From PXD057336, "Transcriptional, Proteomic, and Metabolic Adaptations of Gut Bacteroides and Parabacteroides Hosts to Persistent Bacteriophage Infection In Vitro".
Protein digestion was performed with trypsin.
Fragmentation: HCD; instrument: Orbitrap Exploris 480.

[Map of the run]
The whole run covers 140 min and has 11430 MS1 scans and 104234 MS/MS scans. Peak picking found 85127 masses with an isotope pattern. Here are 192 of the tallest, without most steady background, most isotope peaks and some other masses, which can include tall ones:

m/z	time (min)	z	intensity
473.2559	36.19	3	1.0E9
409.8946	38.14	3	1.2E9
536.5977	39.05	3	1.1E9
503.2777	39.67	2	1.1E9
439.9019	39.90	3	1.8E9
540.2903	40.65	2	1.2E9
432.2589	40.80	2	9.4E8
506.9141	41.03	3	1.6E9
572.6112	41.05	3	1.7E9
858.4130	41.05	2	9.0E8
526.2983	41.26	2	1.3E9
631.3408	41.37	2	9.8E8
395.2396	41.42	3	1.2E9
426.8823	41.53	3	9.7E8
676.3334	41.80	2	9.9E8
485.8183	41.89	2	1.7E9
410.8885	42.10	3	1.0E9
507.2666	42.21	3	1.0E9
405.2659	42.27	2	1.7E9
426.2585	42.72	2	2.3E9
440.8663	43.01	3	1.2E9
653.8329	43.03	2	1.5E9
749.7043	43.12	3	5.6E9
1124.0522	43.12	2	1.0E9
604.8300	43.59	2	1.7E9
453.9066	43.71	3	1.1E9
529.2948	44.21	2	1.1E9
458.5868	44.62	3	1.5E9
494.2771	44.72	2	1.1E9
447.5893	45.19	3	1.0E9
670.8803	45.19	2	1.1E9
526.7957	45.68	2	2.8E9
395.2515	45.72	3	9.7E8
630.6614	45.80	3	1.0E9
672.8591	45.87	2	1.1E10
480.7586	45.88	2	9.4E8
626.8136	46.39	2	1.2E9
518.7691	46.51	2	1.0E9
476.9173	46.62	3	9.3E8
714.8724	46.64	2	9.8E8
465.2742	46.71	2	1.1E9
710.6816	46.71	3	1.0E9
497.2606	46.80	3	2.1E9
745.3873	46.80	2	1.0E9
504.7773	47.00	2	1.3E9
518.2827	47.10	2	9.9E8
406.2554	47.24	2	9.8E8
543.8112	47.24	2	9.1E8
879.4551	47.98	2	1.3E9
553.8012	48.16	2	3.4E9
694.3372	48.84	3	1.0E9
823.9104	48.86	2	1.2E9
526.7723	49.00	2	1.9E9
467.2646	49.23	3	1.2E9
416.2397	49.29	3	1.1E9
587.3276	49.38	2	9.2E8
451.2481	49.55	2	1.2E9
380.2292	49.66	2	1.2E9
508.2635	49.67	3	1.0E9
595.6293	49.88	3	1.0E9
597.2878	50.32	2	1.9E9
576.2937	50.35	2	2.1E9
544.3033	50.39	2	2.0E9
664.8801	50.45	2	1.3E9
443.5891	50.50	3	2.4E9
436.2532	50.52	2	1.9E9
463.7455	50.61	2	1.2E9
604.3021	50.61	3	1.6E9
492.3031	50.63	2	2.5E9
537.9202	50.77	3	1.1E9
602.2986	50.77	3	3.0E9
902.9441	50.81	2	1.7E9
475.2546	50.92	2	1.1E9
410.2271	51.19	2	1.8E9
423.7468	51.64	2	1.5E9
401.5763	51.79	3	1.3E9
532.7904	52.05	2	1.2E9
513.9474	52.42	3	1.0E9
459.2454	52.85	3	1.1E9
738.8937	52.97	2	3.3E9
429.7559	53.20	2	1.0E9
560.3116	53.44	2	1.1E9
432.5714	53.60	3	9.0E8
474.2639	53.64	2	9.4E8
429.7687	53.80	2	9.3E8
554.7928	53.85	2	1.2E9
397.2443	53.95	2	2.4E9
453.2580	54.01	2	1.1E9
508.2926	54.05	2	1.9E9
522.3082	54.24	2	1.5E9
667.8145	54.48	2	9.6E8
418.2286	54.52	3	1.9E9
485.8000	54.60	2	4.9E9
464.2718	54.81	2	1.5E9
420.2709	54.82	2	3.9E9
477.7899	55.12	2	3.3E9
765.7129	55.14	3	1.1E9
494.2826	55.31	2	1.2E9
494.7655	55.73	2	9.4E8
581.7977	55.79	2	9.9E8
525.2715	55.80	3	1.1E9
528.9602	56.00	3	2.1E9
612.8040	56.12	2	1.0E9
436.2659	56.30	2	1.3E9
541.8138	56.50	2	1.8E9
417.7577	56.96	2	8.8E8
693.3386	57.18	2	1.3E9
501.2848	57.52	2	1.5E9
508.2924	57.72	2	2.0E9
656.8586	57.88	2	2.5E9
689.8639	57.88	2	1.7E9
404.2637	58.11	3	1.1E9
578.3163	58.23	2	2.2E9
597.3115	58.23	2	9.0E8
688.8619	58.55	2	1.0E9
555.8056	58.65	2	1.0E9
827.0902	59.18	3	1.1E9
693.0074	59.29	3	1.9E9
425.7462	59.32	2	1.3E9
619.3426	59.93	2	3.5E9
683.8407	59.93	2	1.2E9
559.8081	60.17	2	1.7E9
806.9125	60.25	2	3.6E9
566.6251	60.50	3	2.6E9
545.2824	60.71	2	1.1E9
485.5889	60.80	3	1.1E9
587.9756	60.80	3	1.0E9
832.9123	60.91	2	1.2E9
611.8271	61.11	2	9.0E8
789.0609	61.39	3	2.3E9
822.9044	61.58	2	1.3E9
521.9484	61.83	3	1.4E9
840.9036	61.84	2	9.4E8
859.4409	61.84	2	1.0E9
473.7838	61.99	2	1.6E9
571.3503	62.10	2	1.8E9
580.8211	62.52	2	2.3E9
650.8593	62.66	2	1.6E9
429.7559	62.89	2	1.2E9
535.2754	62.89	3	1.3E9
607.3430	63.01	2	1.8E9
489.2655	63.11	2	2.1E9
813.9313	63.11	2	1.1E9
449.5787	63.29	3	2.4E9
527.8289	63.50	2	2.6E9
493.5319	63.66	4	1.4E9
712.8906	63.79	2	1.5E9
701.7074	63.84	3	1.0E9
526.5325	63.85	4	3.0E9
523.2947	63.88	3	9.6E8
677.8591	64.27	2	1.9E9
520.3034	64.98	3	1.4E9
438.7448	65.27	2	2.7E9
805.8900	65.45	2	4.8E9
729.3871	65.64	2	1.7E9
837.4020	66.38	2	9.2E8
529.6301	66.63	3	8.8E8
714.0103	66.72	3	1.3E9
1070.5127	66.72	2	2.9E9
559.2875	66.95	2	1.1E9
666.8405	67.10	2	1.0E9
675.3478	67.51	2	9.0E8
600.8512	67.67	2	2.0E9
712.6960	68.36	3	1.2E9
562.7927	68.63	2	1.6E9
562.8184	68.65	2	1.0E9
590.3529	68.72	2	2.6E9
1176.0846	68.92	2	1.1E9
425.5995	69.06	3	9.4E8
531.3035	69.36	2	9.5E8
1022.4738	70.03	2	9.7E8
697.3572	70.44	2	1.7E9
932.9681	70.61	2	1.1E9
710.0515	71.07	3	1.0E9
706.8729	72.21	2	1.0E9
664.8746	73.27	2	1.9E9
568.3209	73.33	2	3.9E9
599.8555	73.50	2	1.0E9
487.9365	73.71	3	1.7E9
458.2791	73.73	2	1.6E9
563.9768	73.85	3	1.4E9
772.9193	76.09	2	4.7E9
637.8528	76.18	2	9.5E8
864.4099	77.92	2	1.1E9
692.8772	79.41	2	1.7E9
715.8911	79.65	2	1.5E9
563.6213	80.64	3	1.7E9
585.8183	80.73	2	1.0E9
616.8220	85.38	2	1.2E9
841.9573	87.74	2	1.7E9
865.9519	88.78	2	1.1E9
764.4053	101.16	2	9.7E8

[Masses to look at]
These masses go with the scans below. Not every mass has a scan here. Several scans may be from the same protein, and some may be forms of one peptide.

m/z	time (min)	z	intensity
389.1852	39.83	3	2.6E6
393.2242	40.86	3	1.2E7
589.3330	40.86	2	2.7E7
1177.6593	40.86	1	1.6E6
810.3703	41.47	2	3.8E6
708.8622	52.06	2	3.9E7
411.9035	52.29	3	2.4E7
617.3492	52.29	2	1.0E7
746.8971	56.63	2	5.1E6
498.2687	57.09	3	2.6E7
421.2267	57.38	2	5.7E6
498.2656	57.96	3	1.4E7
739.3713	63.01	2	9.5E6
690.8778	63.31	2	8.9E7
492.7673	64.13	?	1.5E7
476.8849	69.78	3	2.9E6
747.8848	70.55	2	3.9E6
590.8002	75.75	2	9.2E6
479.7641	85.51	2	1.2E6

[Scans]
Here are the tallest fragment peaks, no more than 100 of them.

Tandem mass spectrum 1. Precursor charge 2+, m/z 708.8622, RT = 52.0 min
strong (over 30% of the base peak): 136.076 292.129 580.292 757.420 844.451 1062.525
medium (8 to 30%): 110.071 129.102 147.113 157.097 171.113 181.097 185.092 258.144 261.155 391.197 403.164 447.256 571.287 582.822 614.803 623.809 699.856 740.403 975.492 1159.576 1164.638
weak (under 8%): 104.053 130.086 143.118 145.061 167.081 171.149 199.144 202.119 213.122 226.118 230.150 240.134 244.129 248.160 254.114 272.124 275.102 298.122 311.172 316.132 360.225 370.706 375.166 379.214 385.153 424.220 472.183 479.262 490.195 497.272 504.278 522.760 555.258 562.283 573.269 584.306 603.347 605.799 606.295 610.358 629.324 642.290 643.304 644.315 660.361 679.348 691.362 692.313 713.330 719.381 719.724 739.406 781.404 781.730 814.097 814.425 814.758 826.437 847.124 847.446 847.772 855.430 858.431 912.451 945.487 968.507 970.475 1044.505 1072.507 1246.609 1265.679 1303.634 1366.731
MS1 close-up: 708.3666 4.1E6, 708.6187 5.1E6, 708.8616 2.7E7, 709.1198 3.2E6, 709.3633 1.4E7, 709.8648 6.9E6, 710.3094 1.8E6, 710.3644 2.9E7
Proposed peptides:
* LGSPSMSPGGVSVNK (99%)
Labelled peaks:
104.053 Imm-M
129.102 y1-18
130.086 y1-17
143.118 a2
145.061 int. GS
147.113 y1
157.097 int. GV
167.081 int. SP-18
171.113 b2
185.092 int. SP
230.150 a3
240.134 b3-18
244.129 y2-17
254.114 int. SPS-18
258.144 b3
261.155 y2
272.124 int. SPS
298.122 int. PSM-18
311.172 int. PGGV
316.132 int. PSM
360.225 y3
379.214 y8^2+
403.164 int. SPSM
424.220 b5-18
447.256 y4
497.272 int. PGGVSV
522.760 y11-18^2+
555.258 b6-18
571.287 y12-18^2+
573.269 b6
580.292 y12^2+
603.347 y6
614.803 y13-18^2+
623.809 y13^2+
642.290 b7-18
660.361 y7
699.856 precursor-18^2+
739.406 y8-18
757.420 y8
826.437 y9-18
844.451 y9
975.492 y10
1044.505 y11-18
1062.525 y11
1159.576 y12
1246.609 y13
1303.634 y14
Likely also present: YQVVADHKSEVHATTPVLDHVNAATK, charge 4, m/z 708.37; its peaks: y2 248.160, b2 292.129, b3 391.197, y5 504.278, y7 740.403, y8 855.430, y11 1164.638, y12 1265.679, y13 1366.731

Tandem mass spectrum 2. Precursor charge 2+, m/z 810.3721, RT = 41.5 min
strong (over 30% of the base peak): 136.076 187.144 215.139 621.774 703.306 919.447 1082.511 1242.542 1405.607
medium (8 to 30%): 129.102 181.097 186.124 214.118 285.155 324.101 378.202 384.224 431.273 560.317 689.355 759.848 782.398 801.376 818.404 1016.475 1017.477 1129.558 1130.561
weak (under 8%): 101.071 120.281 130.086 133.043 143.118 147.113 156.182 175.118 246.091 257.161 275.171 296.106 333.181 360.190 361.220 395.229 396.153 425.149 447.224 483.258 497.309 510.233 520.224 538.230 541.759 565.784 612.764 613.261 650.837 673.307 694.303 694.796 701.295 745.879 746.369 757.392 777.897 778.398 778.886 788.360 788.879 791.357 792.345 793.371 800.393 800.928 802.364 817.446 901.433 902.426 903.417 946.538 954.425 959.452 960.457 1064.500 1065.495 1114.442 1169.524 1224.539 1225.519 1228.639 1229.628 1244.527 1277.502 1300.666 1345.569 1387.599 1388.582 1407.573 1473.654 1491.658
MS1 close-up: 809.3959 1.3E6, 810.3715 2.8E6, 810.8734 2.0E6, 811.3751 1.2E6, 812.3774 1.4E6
Proposed peptides:
* TLYC(cam)YTEEERQK (50%)
* TIYC(cam)YTEEERQK (50%)
The sequence fits with Ile and with Leu.
Labelled peaks (top candidate):
101.071 Imm-Q
129.102 y1-18
130.086 y1-17
133.043 Imm-C(cam)
136.076 Imm-Y
147.113 y1
187.144 a2
215.139 b2
257.161 y2-18
275.171 y2
296.106 int. YC(cam)-28
324.101 int. YC(cam)
360.190 b3-18
378.202 b3
425.149 int. C(cam)YT
431.273 y3
520.224 b4-18
538.230 b4
541.759 y8^2+
560.317 y4
612.764 y9-18^2+
613.261 y9-17^2+
621.774 y9^2+
689.355 y5
694.303 y10-18^2+
694.796 y10-17^2+
701.295 b5
703.306 y10^2+
759.848 y11^2+
800.393 y6-18
818.404 y6
901.433 y7-18
902.426 y7-17
919.447 y7
1064.500 y8-18
1065.495 y8-18 M+1
1082.511 y8
1224.539 y9-18
1225.519 y9-17
1242.542 y9
1345.569 b10
1387.599 y10-18
1388.582 y10-17
1405.607 y10

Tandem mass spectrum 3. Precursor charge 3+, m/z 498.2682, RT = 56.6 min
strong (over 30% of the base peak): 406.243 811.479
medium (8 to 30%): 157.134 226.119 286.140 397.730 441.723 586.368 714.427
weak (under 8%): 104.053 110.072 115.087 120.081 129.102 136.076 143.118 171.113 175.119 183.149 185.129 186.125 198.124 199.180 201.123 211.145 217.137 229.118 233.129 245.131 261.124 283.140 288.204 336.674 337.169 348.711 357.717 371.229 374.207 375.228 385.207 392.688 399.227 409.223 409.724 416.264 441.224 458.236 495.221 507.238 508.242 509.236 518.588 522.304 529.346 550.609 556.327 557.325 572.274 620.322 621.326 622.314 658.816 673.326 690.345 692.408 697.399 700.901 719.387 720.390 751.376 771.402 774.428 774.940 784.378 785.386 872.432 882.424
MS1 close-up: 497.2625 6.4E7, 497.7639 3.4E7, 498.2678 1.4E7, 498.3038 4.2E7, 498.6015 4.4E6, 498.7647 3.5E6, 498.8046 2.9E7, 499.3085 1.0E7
Proposed peptides:
* SRDVNTQAVFSLR (90%)
Labelled peaks:
120.081 Imm-F
175.119 y1
288.204 y2
337.169 b6^2+
392.688 b7-17^2+
458.236 b4
522.304 y4
572.274 b5
673.326 b6
692.408 y6
872.432 b8
Likely also present: AIPQGIQIR, charge 2, m/z 498.30; its peaks: b2 185.129, y3 416.264, y4 529.346, y5 586.368, y6 714.427, y7 811.479

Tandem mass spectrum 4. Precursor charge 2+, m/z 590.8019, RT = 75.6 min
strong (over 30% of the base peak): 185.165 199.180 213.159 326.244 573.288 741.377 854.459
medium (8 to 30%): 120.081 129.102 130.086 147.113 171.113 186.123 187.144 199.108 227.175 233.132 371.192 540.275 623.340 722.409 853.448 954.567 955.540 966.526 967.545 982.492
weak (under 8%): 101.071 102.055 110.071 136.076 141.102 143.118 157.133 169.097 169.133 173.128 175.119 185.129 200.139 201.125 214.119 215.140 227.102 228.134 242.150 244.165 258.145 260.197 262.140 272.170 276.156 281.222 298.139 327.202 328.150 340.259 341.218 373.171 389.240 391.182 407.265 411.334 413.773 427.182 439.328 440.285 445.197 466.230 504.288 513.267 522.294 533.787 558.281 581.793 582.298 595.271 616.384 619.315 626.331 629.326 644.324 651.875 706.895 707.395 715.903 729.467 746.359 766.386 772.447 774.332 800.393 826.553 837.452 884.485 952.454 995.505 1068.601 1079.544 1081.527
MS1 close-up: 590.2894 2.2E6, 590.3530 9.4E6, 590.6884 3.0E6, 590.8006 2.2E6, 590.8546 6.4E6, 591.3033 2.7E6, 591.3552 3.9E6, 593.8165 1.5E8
Proposed peptides:
* TPEMVTDFIK (99%)
Labelled peaks:
102.055 Imm-E
120.081 Imm-F
129.102 y1-18
130.086 y1-17
147.113 y1
171.113 a2
199.108 b2
260.197 y2
328.150 b3
407.265 y3
522.294 y4
540.275 y9^2+
581.793 precursor-18^2+
582.298 precursor-18^2+ M+1
623.340 y5
722.409 y6
774.332 b7
853.448 y7
982.492 y8
1079.544 y9
Likely also present: VLILPAPAEEK, charge 2, m/z 590.35; its peaks: b2 213.159, y2 276.156, b3 326.244, b4 439.328, y5 573.288, y6 644.324, y7 741.377, y8 854.459, y9 967.545

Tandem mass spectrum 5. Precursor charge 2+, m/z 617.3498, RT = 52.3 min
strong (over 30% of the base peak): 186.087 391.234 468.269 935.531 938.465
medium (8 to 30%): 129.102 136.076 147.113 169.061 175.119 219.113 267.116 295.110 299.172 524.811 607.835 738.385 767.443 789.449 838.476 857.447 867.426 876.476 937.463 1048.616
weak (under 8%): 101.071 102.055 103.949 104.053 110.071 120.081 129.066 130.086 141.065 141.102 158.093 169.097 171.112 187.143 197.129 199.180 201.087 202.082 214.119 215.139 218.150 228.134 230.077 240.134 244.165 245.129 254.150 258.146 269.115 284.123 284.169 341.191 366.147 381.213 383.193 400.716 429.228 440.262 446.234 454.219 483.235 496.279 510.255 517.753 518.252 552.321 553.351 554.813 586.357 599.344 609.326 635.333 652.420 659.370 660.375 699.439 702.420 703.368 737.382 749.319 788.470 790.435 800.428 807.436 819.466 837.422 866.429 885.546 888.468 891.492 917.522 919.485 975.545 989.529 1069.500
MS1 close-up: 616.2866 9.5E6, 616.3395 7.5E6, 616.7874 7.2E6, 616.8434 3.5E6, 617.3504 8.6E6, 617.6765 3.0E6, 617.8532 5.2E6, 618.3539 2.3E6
Proposed peptides:
* GQLPADVIVGHK (99%)
Labelled peaks:
101.071 Imm-Q
110.071 Imm-H
129.102 y1-18
130.086 y1-17
141.102 int. PA-28
147.113 y1
158.093 a2
169.061 b2-17
169.097 int. PA
186.087 b2
284.123 int. PAD
284.169 y2
299.172 b3
341.191 y3
383.193 int. PADV
440.262 y4
468.269 y9^2+
496.279 int. PADVI
524.811 y10^2+
553.351 y5
652.420 y6
767.443 y7
838.476 y8
876.476 b9-17
917.522 y9-18
935.531 y9
1048.616 y10
Likely also present: YMAEGAVEYAK, charge 2, m/z 616.29; its peaks: y2 218.150, b2 295.110, b3 366.147, y3 381.213, y4 510.255, y5 609.326, y7 737.382, y8 866.429, y9 937.463

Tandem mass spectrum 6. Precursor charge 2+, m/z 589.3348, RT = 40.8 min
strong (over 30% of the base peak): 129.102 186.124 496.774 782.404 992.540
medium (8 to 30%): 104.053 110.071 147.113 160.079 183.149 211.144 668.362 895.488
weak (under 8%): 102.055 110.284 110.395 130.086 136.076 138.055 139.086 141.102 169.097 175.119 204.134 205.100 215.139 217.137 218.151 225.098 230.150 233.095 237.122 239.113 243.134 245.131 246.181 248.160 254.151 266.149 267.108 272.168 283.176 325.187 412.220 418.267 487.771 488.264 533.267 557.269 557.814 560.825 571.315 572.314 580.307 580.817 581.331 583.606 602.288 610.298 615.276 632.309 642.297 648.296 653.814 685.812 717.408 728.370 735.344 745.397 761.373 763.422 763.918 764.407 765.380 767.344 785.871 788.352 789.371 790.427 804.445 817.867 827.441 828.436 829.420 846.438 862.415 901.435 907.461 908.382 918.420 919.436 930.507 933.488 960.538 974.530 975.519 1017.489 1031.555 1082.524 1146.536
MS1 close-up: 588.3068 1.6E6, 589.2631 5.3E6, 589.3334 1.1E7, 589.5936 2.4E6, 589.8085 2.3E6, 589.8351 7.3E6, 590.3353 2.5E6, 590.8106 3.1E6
Proposed peptides:
* GKPLNSYGLTK (99%)
Labelled peaks:
129.102 y1-18
130.086 y1-17
136.076 Imm-Y
147.113 y1
169.097 b2-17
183.149 int. PL-28
186.124 b2
211.144 int. PL
215.139 int. LT
230.150 y2-18
248.160 y2
266.149 b3-17
283.176 b3
325.187 int. PLN
412.220 int. PLNS
418.267 y4
487.771 y9-18^2+
488.264 y9-17^2+
496.774 y9^2+
560.825 y10^2+
580.307 b6-17
580.817 precursor-17^2+
581.331 y5
668.362 y6
765.380 y7-17
782.404 y7
895.488 y8
930.507 b9
974.530 y9-18
975.519 y9-17
992.540 y9
1031.555 b10

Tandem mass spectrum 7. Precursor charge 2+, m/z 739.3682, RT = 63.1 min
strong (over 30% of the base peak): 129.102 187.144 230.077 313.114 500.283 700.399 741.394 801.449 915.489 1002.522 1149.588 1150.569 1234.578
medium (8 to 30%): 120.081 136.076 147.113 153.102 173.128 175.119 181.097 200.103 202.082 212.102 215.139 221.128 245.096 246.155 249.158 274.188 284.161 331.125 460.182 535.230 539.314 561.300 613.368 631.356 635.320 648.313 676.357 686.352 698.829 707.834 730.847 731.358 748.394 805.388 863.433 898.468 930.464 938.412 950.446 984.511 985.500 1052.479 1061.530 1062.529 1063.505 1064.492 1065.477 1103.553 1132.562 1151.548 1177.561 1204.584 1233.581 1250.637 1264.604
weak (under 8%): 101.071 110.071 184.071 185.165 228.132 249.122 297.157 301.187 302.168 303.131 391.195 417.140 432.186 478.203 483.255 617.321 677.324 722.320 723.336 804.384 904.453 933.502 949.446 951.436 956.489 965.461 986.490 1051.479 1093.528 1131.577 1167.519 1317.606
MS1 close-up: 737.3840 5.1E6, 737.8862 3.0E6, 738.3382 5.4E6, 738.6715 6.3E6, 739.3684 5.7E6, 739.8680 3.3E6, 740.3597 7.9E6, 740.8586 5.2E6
Proposed peptides:
* TISLNSDVIGC(cam)GGGK (90%)
Labelled peaks:
129.102 y1-18
147.113 y1
187.144 a2
215.139 b2
284.161 b3-18
302.168 b3
478.203 y5
535.230 y6
648.313 y7
731.358 b7
949.446 y10

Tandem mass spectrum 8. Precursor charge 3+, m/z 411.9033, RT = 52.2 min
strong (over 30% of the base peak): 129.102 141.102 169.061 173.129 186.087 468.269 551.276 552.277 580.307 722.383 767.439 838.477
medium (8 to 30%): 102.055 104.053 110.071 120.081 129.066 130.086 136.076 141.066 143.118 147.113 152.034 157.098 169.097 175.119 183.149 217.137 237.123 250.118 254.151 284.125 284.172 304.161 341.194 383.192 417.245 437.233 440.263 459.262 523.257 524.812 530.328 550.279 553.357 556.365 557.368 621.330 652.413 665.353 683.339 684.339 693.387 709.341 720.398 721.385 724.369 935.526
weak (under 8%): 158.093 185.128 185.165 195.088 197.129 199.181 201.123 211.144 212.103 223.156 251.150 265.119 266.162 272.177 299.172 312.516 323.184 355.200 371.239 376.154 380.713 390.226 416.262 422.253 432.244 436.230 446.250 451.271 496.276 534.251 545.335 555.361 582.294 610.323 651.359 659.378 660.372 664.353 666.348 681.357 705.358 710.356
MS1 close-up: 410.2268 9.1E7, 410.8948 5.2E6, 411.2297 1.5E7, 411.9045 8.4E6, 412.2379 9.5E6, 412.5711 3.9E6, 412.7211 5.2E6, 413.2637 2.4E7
The same neutral mass as scan 5, at another charge and at about the same time. Shared peaks include scan 5's y3, y4, y6, y7, y8, y9, y9^2+ and y10^2+.
Proposed peptides:
* GQLPADVIVGHK (99%)
Labelled peaks:
110.071 Imm-H
129.102 y1-18
130.086 y1-17
147.113 y1
158.093 a2
169.061 b2-17
186.087 b2
266.162 y2-18
284.125 int. PAD
284.172 y2
299.172 b3
312.516 y9^3+
323.184 y3-18
341.194 y3
383.192 int. PADV
422.253 y4-18
440.263 y4
459.262 y9-18^2+
468.269 y9^2+
496.276 int. PADVI
524.812 y10^2+
582.294 b6
652.413 y6
681.357 b7
767.439 y7
838.477 y8
935.526 y9

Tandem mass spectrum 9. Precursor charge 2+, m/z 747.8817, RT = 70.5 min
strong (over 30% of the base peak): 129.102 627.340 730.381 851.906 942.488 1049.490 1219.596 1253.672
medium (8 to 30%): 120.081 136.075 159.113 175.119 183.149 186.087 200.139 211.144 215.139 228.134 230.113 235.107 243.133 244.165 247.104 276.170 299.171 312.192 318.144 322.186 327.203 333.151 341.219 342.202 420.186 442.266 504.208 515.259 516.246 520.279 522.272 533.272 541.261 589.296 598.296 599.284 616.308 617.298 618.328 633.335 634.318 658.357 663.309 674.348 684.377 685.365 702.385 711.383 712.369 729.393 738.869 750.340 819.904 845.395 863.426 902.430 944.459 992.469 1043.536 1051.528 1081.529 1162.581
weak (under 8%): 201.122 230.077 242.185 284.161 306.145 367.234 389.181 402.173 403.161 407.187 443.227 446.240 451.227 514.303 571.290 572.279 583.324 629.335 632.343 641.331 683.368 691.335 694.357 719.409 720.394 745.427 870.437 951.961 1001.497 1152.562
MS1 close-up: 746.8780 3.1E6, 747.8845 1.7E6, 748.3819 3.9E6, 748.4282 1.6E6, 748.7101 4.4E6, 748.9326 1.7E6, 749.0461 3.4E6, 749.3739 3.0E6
Proposed peptides:
* FKGLGEISPDEFR (99%)
Labelled peaks:
120.081 Imm-F
175.119 y1
276.170 b2
322.186 y2
451.227 y3
516.246 y9-18^2+
632.343 b6
663.309 y5
674.348 y12^2+
745.427 b7
750.340 y6
863.426 y7
992.469 y8
1049.490 y9
1162.581 y10
1219.596 y11

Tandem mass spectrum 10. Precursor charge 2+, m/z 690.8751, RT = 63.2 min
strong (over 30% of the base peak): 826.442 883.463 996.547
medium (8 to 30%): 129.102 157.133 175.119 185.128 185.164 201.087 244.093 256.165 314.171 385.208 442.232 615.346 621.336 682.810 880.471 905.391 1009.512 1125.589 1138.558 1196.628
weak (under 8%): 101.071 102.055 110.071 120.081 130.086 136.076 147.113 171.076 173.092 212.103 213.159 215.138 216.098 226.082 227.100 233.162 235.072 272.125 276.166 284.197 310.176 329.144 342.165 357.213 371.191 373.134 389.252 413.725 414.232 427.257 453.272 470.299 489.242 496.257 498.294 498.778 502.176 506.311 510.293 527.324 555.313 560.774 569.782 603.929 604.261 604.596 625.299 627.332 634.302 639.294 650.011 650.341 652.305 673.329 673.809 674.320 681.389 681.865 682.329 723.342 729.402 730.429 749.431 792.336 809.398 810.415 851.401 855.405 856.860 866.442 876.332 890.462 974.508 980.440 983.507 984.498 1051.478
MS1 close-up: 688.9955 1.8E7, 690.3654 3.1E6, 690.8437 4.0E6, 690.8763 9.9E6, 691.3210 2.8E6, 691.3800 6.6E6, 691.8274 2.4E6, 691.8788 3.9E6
Proposed peptides:
* AIAELGPNPEITR (99%)
Labelled peaks:
102.055 Imm-E
157.133 a2
173.092 int. AE-28
175.119 y1
185.128 b2
201.087 int. AE
212.103 int. PN
215.138 int. IT
256.165 b3
276.166 y2
314.171 int. IAE
357.213 a4
371.191 int. AELG
385.208 b4
389.252 y3
413.725 y7^2+
427.257 int. IAEL
442.232 y8^2+
470.299 a5
498.294 b5
498.778 y9^2+
555.313 b6
615.346 y5
681.865 precursor-18^2+
826.442 y7
866.442 y8-17
883.463 y8
996.547 y9
1125.589 y10
1196.628 y11
Likely also present: IVSEKDFAQAEQAYENAR, charge 3, m/z 690.34; its peaks: b2 213.159, y4 489.242, y5 652.305, y6 723.342, y7 851.401, b8 890.462, y8 980.440, y9 1051.478

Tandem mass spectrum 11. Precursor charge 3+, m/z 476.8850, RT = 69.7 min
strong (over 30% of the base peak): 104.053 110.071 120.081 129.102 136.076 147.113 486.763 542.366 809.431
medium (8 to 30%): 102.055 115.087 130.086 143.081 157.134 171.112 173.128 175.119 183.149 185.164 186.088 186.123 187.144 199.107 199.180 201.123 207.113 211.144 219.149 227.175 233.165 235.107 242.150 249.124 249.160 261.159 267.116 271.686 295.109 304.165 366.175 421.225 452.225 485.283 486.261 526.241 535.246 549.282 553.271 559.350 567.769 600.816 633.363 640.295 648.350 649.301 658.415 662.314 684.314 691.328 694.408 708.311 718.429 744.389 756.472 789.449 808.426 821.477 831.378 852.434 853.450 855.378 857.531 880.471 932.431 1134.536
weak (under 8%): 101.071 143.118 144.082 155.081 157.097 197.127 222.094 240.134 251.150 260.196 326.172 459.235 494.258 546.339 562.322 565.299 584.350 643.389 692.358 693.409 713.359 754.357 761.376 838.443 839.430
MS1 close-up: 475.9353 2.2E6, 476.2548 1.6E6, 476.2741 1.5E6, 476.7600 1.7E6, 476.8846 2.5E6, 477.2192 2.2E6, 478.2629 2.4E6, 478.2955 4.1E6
Proposed peptides:
* MDIHTFMTNYR (99%)
Labelled peaks:
104.053 Imm-M
110.071 Imm-H
120.081 Imm-F
136.076 Imm-Y
175.119 y1
366.175 int. DIH
452.225 y3
526.241 y8-18^2+
535.246 y8^2+
553.271 y4
640.295 y10-18^2+
649.301 y10^2+
684.314 y5
831.378 y6
932.431 y7

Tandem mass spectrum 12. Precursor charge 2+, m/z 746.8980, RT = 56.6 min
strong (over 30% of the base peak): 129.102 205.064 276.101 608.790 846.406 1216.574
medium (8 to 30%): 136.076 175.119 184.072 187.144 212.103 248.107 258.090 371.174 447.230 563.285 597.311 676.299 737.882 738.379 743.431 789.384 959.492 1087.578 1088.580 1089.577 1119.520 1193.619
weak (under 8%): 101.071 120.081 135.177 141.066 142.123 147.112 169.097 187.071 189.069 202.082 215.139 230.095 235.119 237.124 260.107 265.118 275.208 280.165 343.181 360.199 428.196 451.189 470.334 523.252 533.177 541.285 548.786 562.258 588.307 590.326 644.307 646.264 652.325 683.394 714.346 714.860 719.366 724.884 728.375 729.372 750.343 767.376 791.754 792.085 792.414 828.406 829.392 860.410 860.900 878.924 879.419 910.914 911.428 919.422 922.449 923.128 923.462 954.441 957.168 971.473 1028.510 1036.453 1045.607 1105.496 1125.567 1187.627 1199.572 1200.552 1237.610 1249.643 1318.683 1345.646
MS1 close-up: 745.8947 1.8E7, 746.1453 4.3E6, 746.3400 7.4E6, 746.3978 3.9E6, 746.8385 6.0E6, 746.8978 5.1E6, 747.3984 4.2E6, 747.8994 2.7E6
Proposed peptides:
* SRDVNTQAVFSLR (80%)
* anything else (20%)
Labelled peaks:
101.071 Imm-Q
120.081 Imm-F
175.119 y1
428.196 b8-17^2+
737.882 precursor-18^2+
738.379 precursor-17^2+
971.473 b9
1249.643 y11
1318.683 b12
Likely also present: M(ox)GAPC(cam)IGINDSGGAR, charge 2, m/z 746.34; its peaks: b2 205.064, b3 276.101, y4 360.199, y5 447.230, y6 562.258, b6 646.264, y7 676.299, y8 789.384, y9 846.406, y10 959.492, y11 1119.520, y12 1216.574

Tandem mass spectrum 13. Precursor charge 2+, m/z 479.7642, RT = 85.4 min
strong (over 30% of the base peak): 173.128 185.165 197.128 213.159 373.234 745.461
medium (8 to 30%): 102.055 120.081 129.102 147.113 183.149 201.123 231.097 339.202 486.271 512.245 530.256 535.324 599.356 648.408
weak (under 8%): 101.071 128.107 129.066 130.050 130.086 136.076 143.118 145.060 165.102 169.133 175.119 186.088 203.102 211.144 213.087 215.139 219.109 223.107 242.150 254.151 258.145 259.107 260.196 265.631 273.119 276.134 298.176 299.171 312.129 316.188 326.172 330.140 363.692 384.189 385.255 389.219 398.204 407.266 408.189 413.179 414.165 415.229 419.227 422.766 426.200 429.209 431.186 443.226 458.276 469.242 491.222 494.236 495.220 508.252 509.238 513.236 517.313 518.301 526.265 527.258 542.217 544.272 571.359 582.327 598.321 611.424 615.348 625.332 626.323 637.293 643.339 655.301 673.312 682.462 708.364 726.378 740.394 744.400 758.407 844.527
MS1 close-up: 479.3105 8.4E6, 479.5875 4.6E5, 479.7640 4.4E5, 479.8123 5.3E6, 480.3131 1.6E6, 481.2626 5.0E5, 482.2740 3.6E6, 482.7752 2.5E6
Proposed peptides:
* TLTIGYYK (55%)
* anything else (45%)
Labelled peaks:
129.102 y1-18
130.086 y1-17
136.076 Imm-Y
147.113 y1
197.128 b2-18
215.139 b2
265.631 y4^2+
298.176 b3-18
316.188 b3
363.692 y6-18^2+
512.245 y4-18
513.236 y4-17
530.256 y4
626.323 y5-17
643.339 y5
726.378 y6-18
744.400 y6
Likely also present: IVPLQFLK, charge 2, m/z 479.31; its peaks: b2 213.159, y2 260.196, y3 407.266, y4 535.324, y5 648.408, y6 745.461, y7 844.527

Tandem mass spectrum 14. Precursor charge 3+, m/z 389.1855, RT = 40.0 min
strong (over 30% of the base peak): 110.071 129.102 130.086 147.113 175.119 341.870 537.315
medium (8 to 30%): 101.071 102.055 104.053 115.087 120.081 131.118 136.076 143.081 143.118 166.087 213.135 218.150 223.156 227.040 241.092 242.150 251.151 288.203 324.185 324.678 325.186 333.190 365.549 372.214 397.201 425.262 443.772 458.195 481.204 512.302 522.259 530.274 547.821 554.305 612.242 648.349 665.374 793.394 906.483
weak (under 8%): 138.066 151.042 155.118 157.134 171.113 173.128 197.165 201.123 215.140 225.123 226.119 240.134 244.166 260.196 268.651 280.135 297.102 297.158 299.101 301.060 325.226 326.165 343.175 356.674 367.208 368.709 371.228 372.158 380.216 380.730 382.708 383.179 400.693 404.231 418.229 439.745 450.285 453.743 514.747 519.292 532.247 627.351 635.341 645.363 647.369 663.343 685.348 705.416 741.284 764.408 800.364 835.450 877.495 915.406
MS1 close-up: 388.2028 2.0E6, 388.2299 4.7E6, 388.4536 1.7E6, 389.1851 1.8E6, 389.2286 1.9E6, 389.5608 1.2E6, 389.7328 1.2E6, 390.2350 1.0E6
Proposed peptides:
* HLDDMEHIR (99%)
Labelled peaks:
102.055 Imm-E
104.053 Imm-M
110.071 Imm-H
175.119 y1
213.135 y3^2+
223.156 a2
251.151 b2
268.651 y4-18^2+
288.203 y2
343.175 y5^2+
383.179 precursor-18^3+
400.693 y6^2+
425.262 y3
458.195 y7^2+
481.204 b4
514.747 y8^2+
554.305 y4
612.242 b5
685.348 y5
741.284 b6
800.364 y6
915.406 y7

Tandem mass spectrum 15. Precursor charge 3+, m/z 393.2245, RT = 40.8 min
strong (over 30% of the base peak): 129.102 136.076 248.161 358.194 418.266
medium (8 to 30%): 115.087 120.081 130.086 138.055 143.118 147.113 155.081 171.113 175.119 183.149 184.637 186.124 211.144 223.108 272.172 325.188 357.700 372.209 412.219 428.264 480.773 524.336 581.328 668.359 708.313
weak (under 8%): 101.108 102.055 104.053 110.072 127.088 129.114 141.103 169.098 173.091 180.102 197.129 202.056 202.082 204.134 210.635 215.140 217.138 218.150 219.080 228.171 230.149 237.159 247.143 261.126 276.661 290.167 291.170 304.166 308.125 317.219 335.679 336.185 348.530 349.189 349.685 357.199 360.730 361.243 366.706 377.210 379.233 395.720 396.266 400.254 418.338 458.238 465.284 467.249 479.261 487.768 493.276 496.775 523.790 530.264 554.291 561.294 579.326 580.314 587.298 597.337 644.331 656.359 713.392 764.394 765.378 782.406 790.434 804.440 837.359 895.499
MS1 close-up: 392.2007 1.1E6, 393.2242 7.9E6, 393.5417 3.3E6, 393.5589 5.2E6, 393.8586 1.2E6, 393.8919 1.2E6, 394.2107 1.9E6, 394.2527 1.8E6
The same neutral mass as scan 6, at another charge and at about the same time. The peaks in common include that scan's y1, y2, y4, y5, y6, y7, y8 and y9^2+.
Proposed peptides:
* GKPLNSYGLTK (99%)
Labelled peaks:
101.108 Imm-K
129.102 y1-18
130.086 y1-17
136.076 Imm-Y
147.113 y1
169.098 b2-17
186.124 b2
230.149 y2-18
247.143 b5-17^2+
248.161 y2
290.167 b6-18^2+
291.170 y5^2+
308.125 int. SYG
325.188 int. PLN
361.243 y3
379.233 b4-17
396.266 b4
400.254 y4-18
412.219 int. PLNS
418.266 y4
487.768 y9-18^2+
493.276 b5-17
496.775 y9^2+
579.326 b6-18
580.314 b6-17
581.328 y5
597.337 b6
668.359 y6
764.394 y7-18
765.378 y7-17
782.406 y7
895.499 y8

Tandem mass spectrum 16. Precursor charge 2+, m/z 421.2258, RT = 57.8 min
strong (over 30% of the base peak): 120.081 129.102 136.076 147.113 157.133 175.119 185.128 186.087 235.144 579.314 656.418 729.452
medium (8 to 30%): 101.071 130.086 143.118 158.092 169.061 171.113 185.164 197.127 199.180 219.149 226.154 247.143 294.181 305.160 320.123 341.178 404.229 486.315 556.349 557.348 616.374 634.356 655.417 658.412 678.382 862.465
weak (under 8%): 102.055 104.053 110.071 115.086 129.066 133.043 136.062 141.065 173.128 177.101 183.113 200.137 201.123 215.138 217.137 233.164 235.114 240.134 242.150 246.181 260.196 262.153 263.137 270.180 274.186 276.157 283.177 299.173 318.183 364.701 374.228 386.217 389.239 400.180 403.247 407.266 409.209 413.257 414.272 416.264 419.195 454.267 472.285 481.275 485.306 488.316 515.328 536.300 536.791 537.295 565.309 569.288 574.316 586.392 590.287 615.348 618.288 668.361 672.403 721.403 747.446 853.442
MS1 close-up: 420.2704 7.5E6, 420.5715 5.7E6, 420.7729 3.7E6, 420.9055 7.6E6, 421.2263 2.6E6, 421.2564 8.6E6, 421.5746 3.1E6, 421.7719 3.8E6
Proposed peptides:
* YVGDFIK (95%)
Labelled peaks:
120.081 Imm-F
129.102 y1-18
130.086 y1-17
136.076 Imm-Y
147.113 y1
235.144 a2
260.196 y2
263.137 b2
320.123 int. GDF
407.266 y3
419.195 int. VGDF
579.314 y5
678.382 y6
Likely also present: LGQVDLPKDFK, charge 3, m/z 420.57; its peaks: b2 171.113, y2 294.181, b3 299.173, y3 409.209, y5 634.356, y7 862.465

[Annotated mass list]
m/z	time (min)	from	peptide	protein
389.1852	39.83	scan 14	HLDDMEHIR	DNA topoisomerase (ATP-hydrolyzing) (A0A415NBF9)
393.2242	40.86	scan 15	GKPLNSYGLTK	DNA topoisomerase (ATP-hydrolyzing) (A0A415NBF9)
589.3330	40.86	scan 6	GKPLNSYGLTK	DNA topoisomerase (ATP-hydrolyzing) (A0A415NBF9)
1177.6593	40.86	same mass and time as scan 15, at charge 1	GKPLNSYGLTK	DNA topoisomerase (ATP-hydrolyzing) (A0A415NBF9)
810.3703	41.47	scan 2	TLYC(cam)YTEEERQK (I or L uncertain)	DNA topoisomerase (ATP-hydrolyzing) (A0A415NBF9)
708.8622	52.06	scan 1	LGSPSMSPGGVSVNK	DNA topoisomerase (ATP-hydrolyzing) (A0A415NBF9)
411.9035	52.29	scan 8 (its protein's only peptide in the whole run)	GQLPADVIVGHK	bla (rests on one peptide)
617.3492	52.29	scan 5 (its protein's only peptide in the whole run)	GQLPADVIVGHK	bla (rests on one peptide)
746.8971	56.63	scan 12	SRDVNTQAVFSLR (uncertain)	DNA topoisomerase (ATP-hydrolyzing) (A0A415NBF9), if the peptide is right
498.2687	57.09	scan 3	SRDVNTQAVFSLR	DNA topoisomerase (ATP-hydrolyzing) (A0A415NBF9)
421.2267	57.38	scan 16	YVGDFIK	DNA topoisomerase (ATP-hydrolyzing) (A0A415NBF9)
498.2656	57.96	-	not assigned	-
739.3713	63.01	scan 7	TISLNSDVIGC(cam)GGGK	DUF169 domain-containing protein (A0A412Y3U6)
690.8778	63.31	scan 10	AIAELGPNPEITR	DNA topoisomerase (ATP-hydrolyzing) (A0A415NBF9)
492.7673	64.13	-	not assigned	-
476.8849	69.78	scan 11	MDIHTFMTNYR	DUF169 domain-containing protein (A0A412Y3U6)
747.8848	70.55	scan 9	FKGLGEISPDEFR	DNA topoisomerase (ATP-hydrolyzing) (A0A415NBF9)
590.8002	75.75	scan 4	TPEMVTDFIK	DUF169 domain-containing protein (A0A412Y3U6)
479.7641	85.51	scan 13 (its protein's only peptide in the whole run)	TLTIGYYK (uncertain)	Bacterial repeat domain-containing protein (A0AAP2Q9Y0), if the peptide is right (rests on one peptide)

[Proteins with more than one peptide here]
- Scans 1, 2, 3, 6, 9, 10, 14, 15 and 16: 8 peptides of DNA topoisomerase (ATP-hydrolyzing) (DWZ95_08005, A0A415NBF9, Bacteroides intestinalis). These scans cover residues 22-30, 323-344, 432-455 and 535-572 of its 623 residues. Scan 12 may belong here too.
- Scans 4, 7 and 11: 3 peptides of DUF169 domain-containing protein (DWW10_15560, A0A412Y3U6, Bacteroides intestinalis). These scans cover residues 1-11, 53-67 and 92-101 of its 242 residues.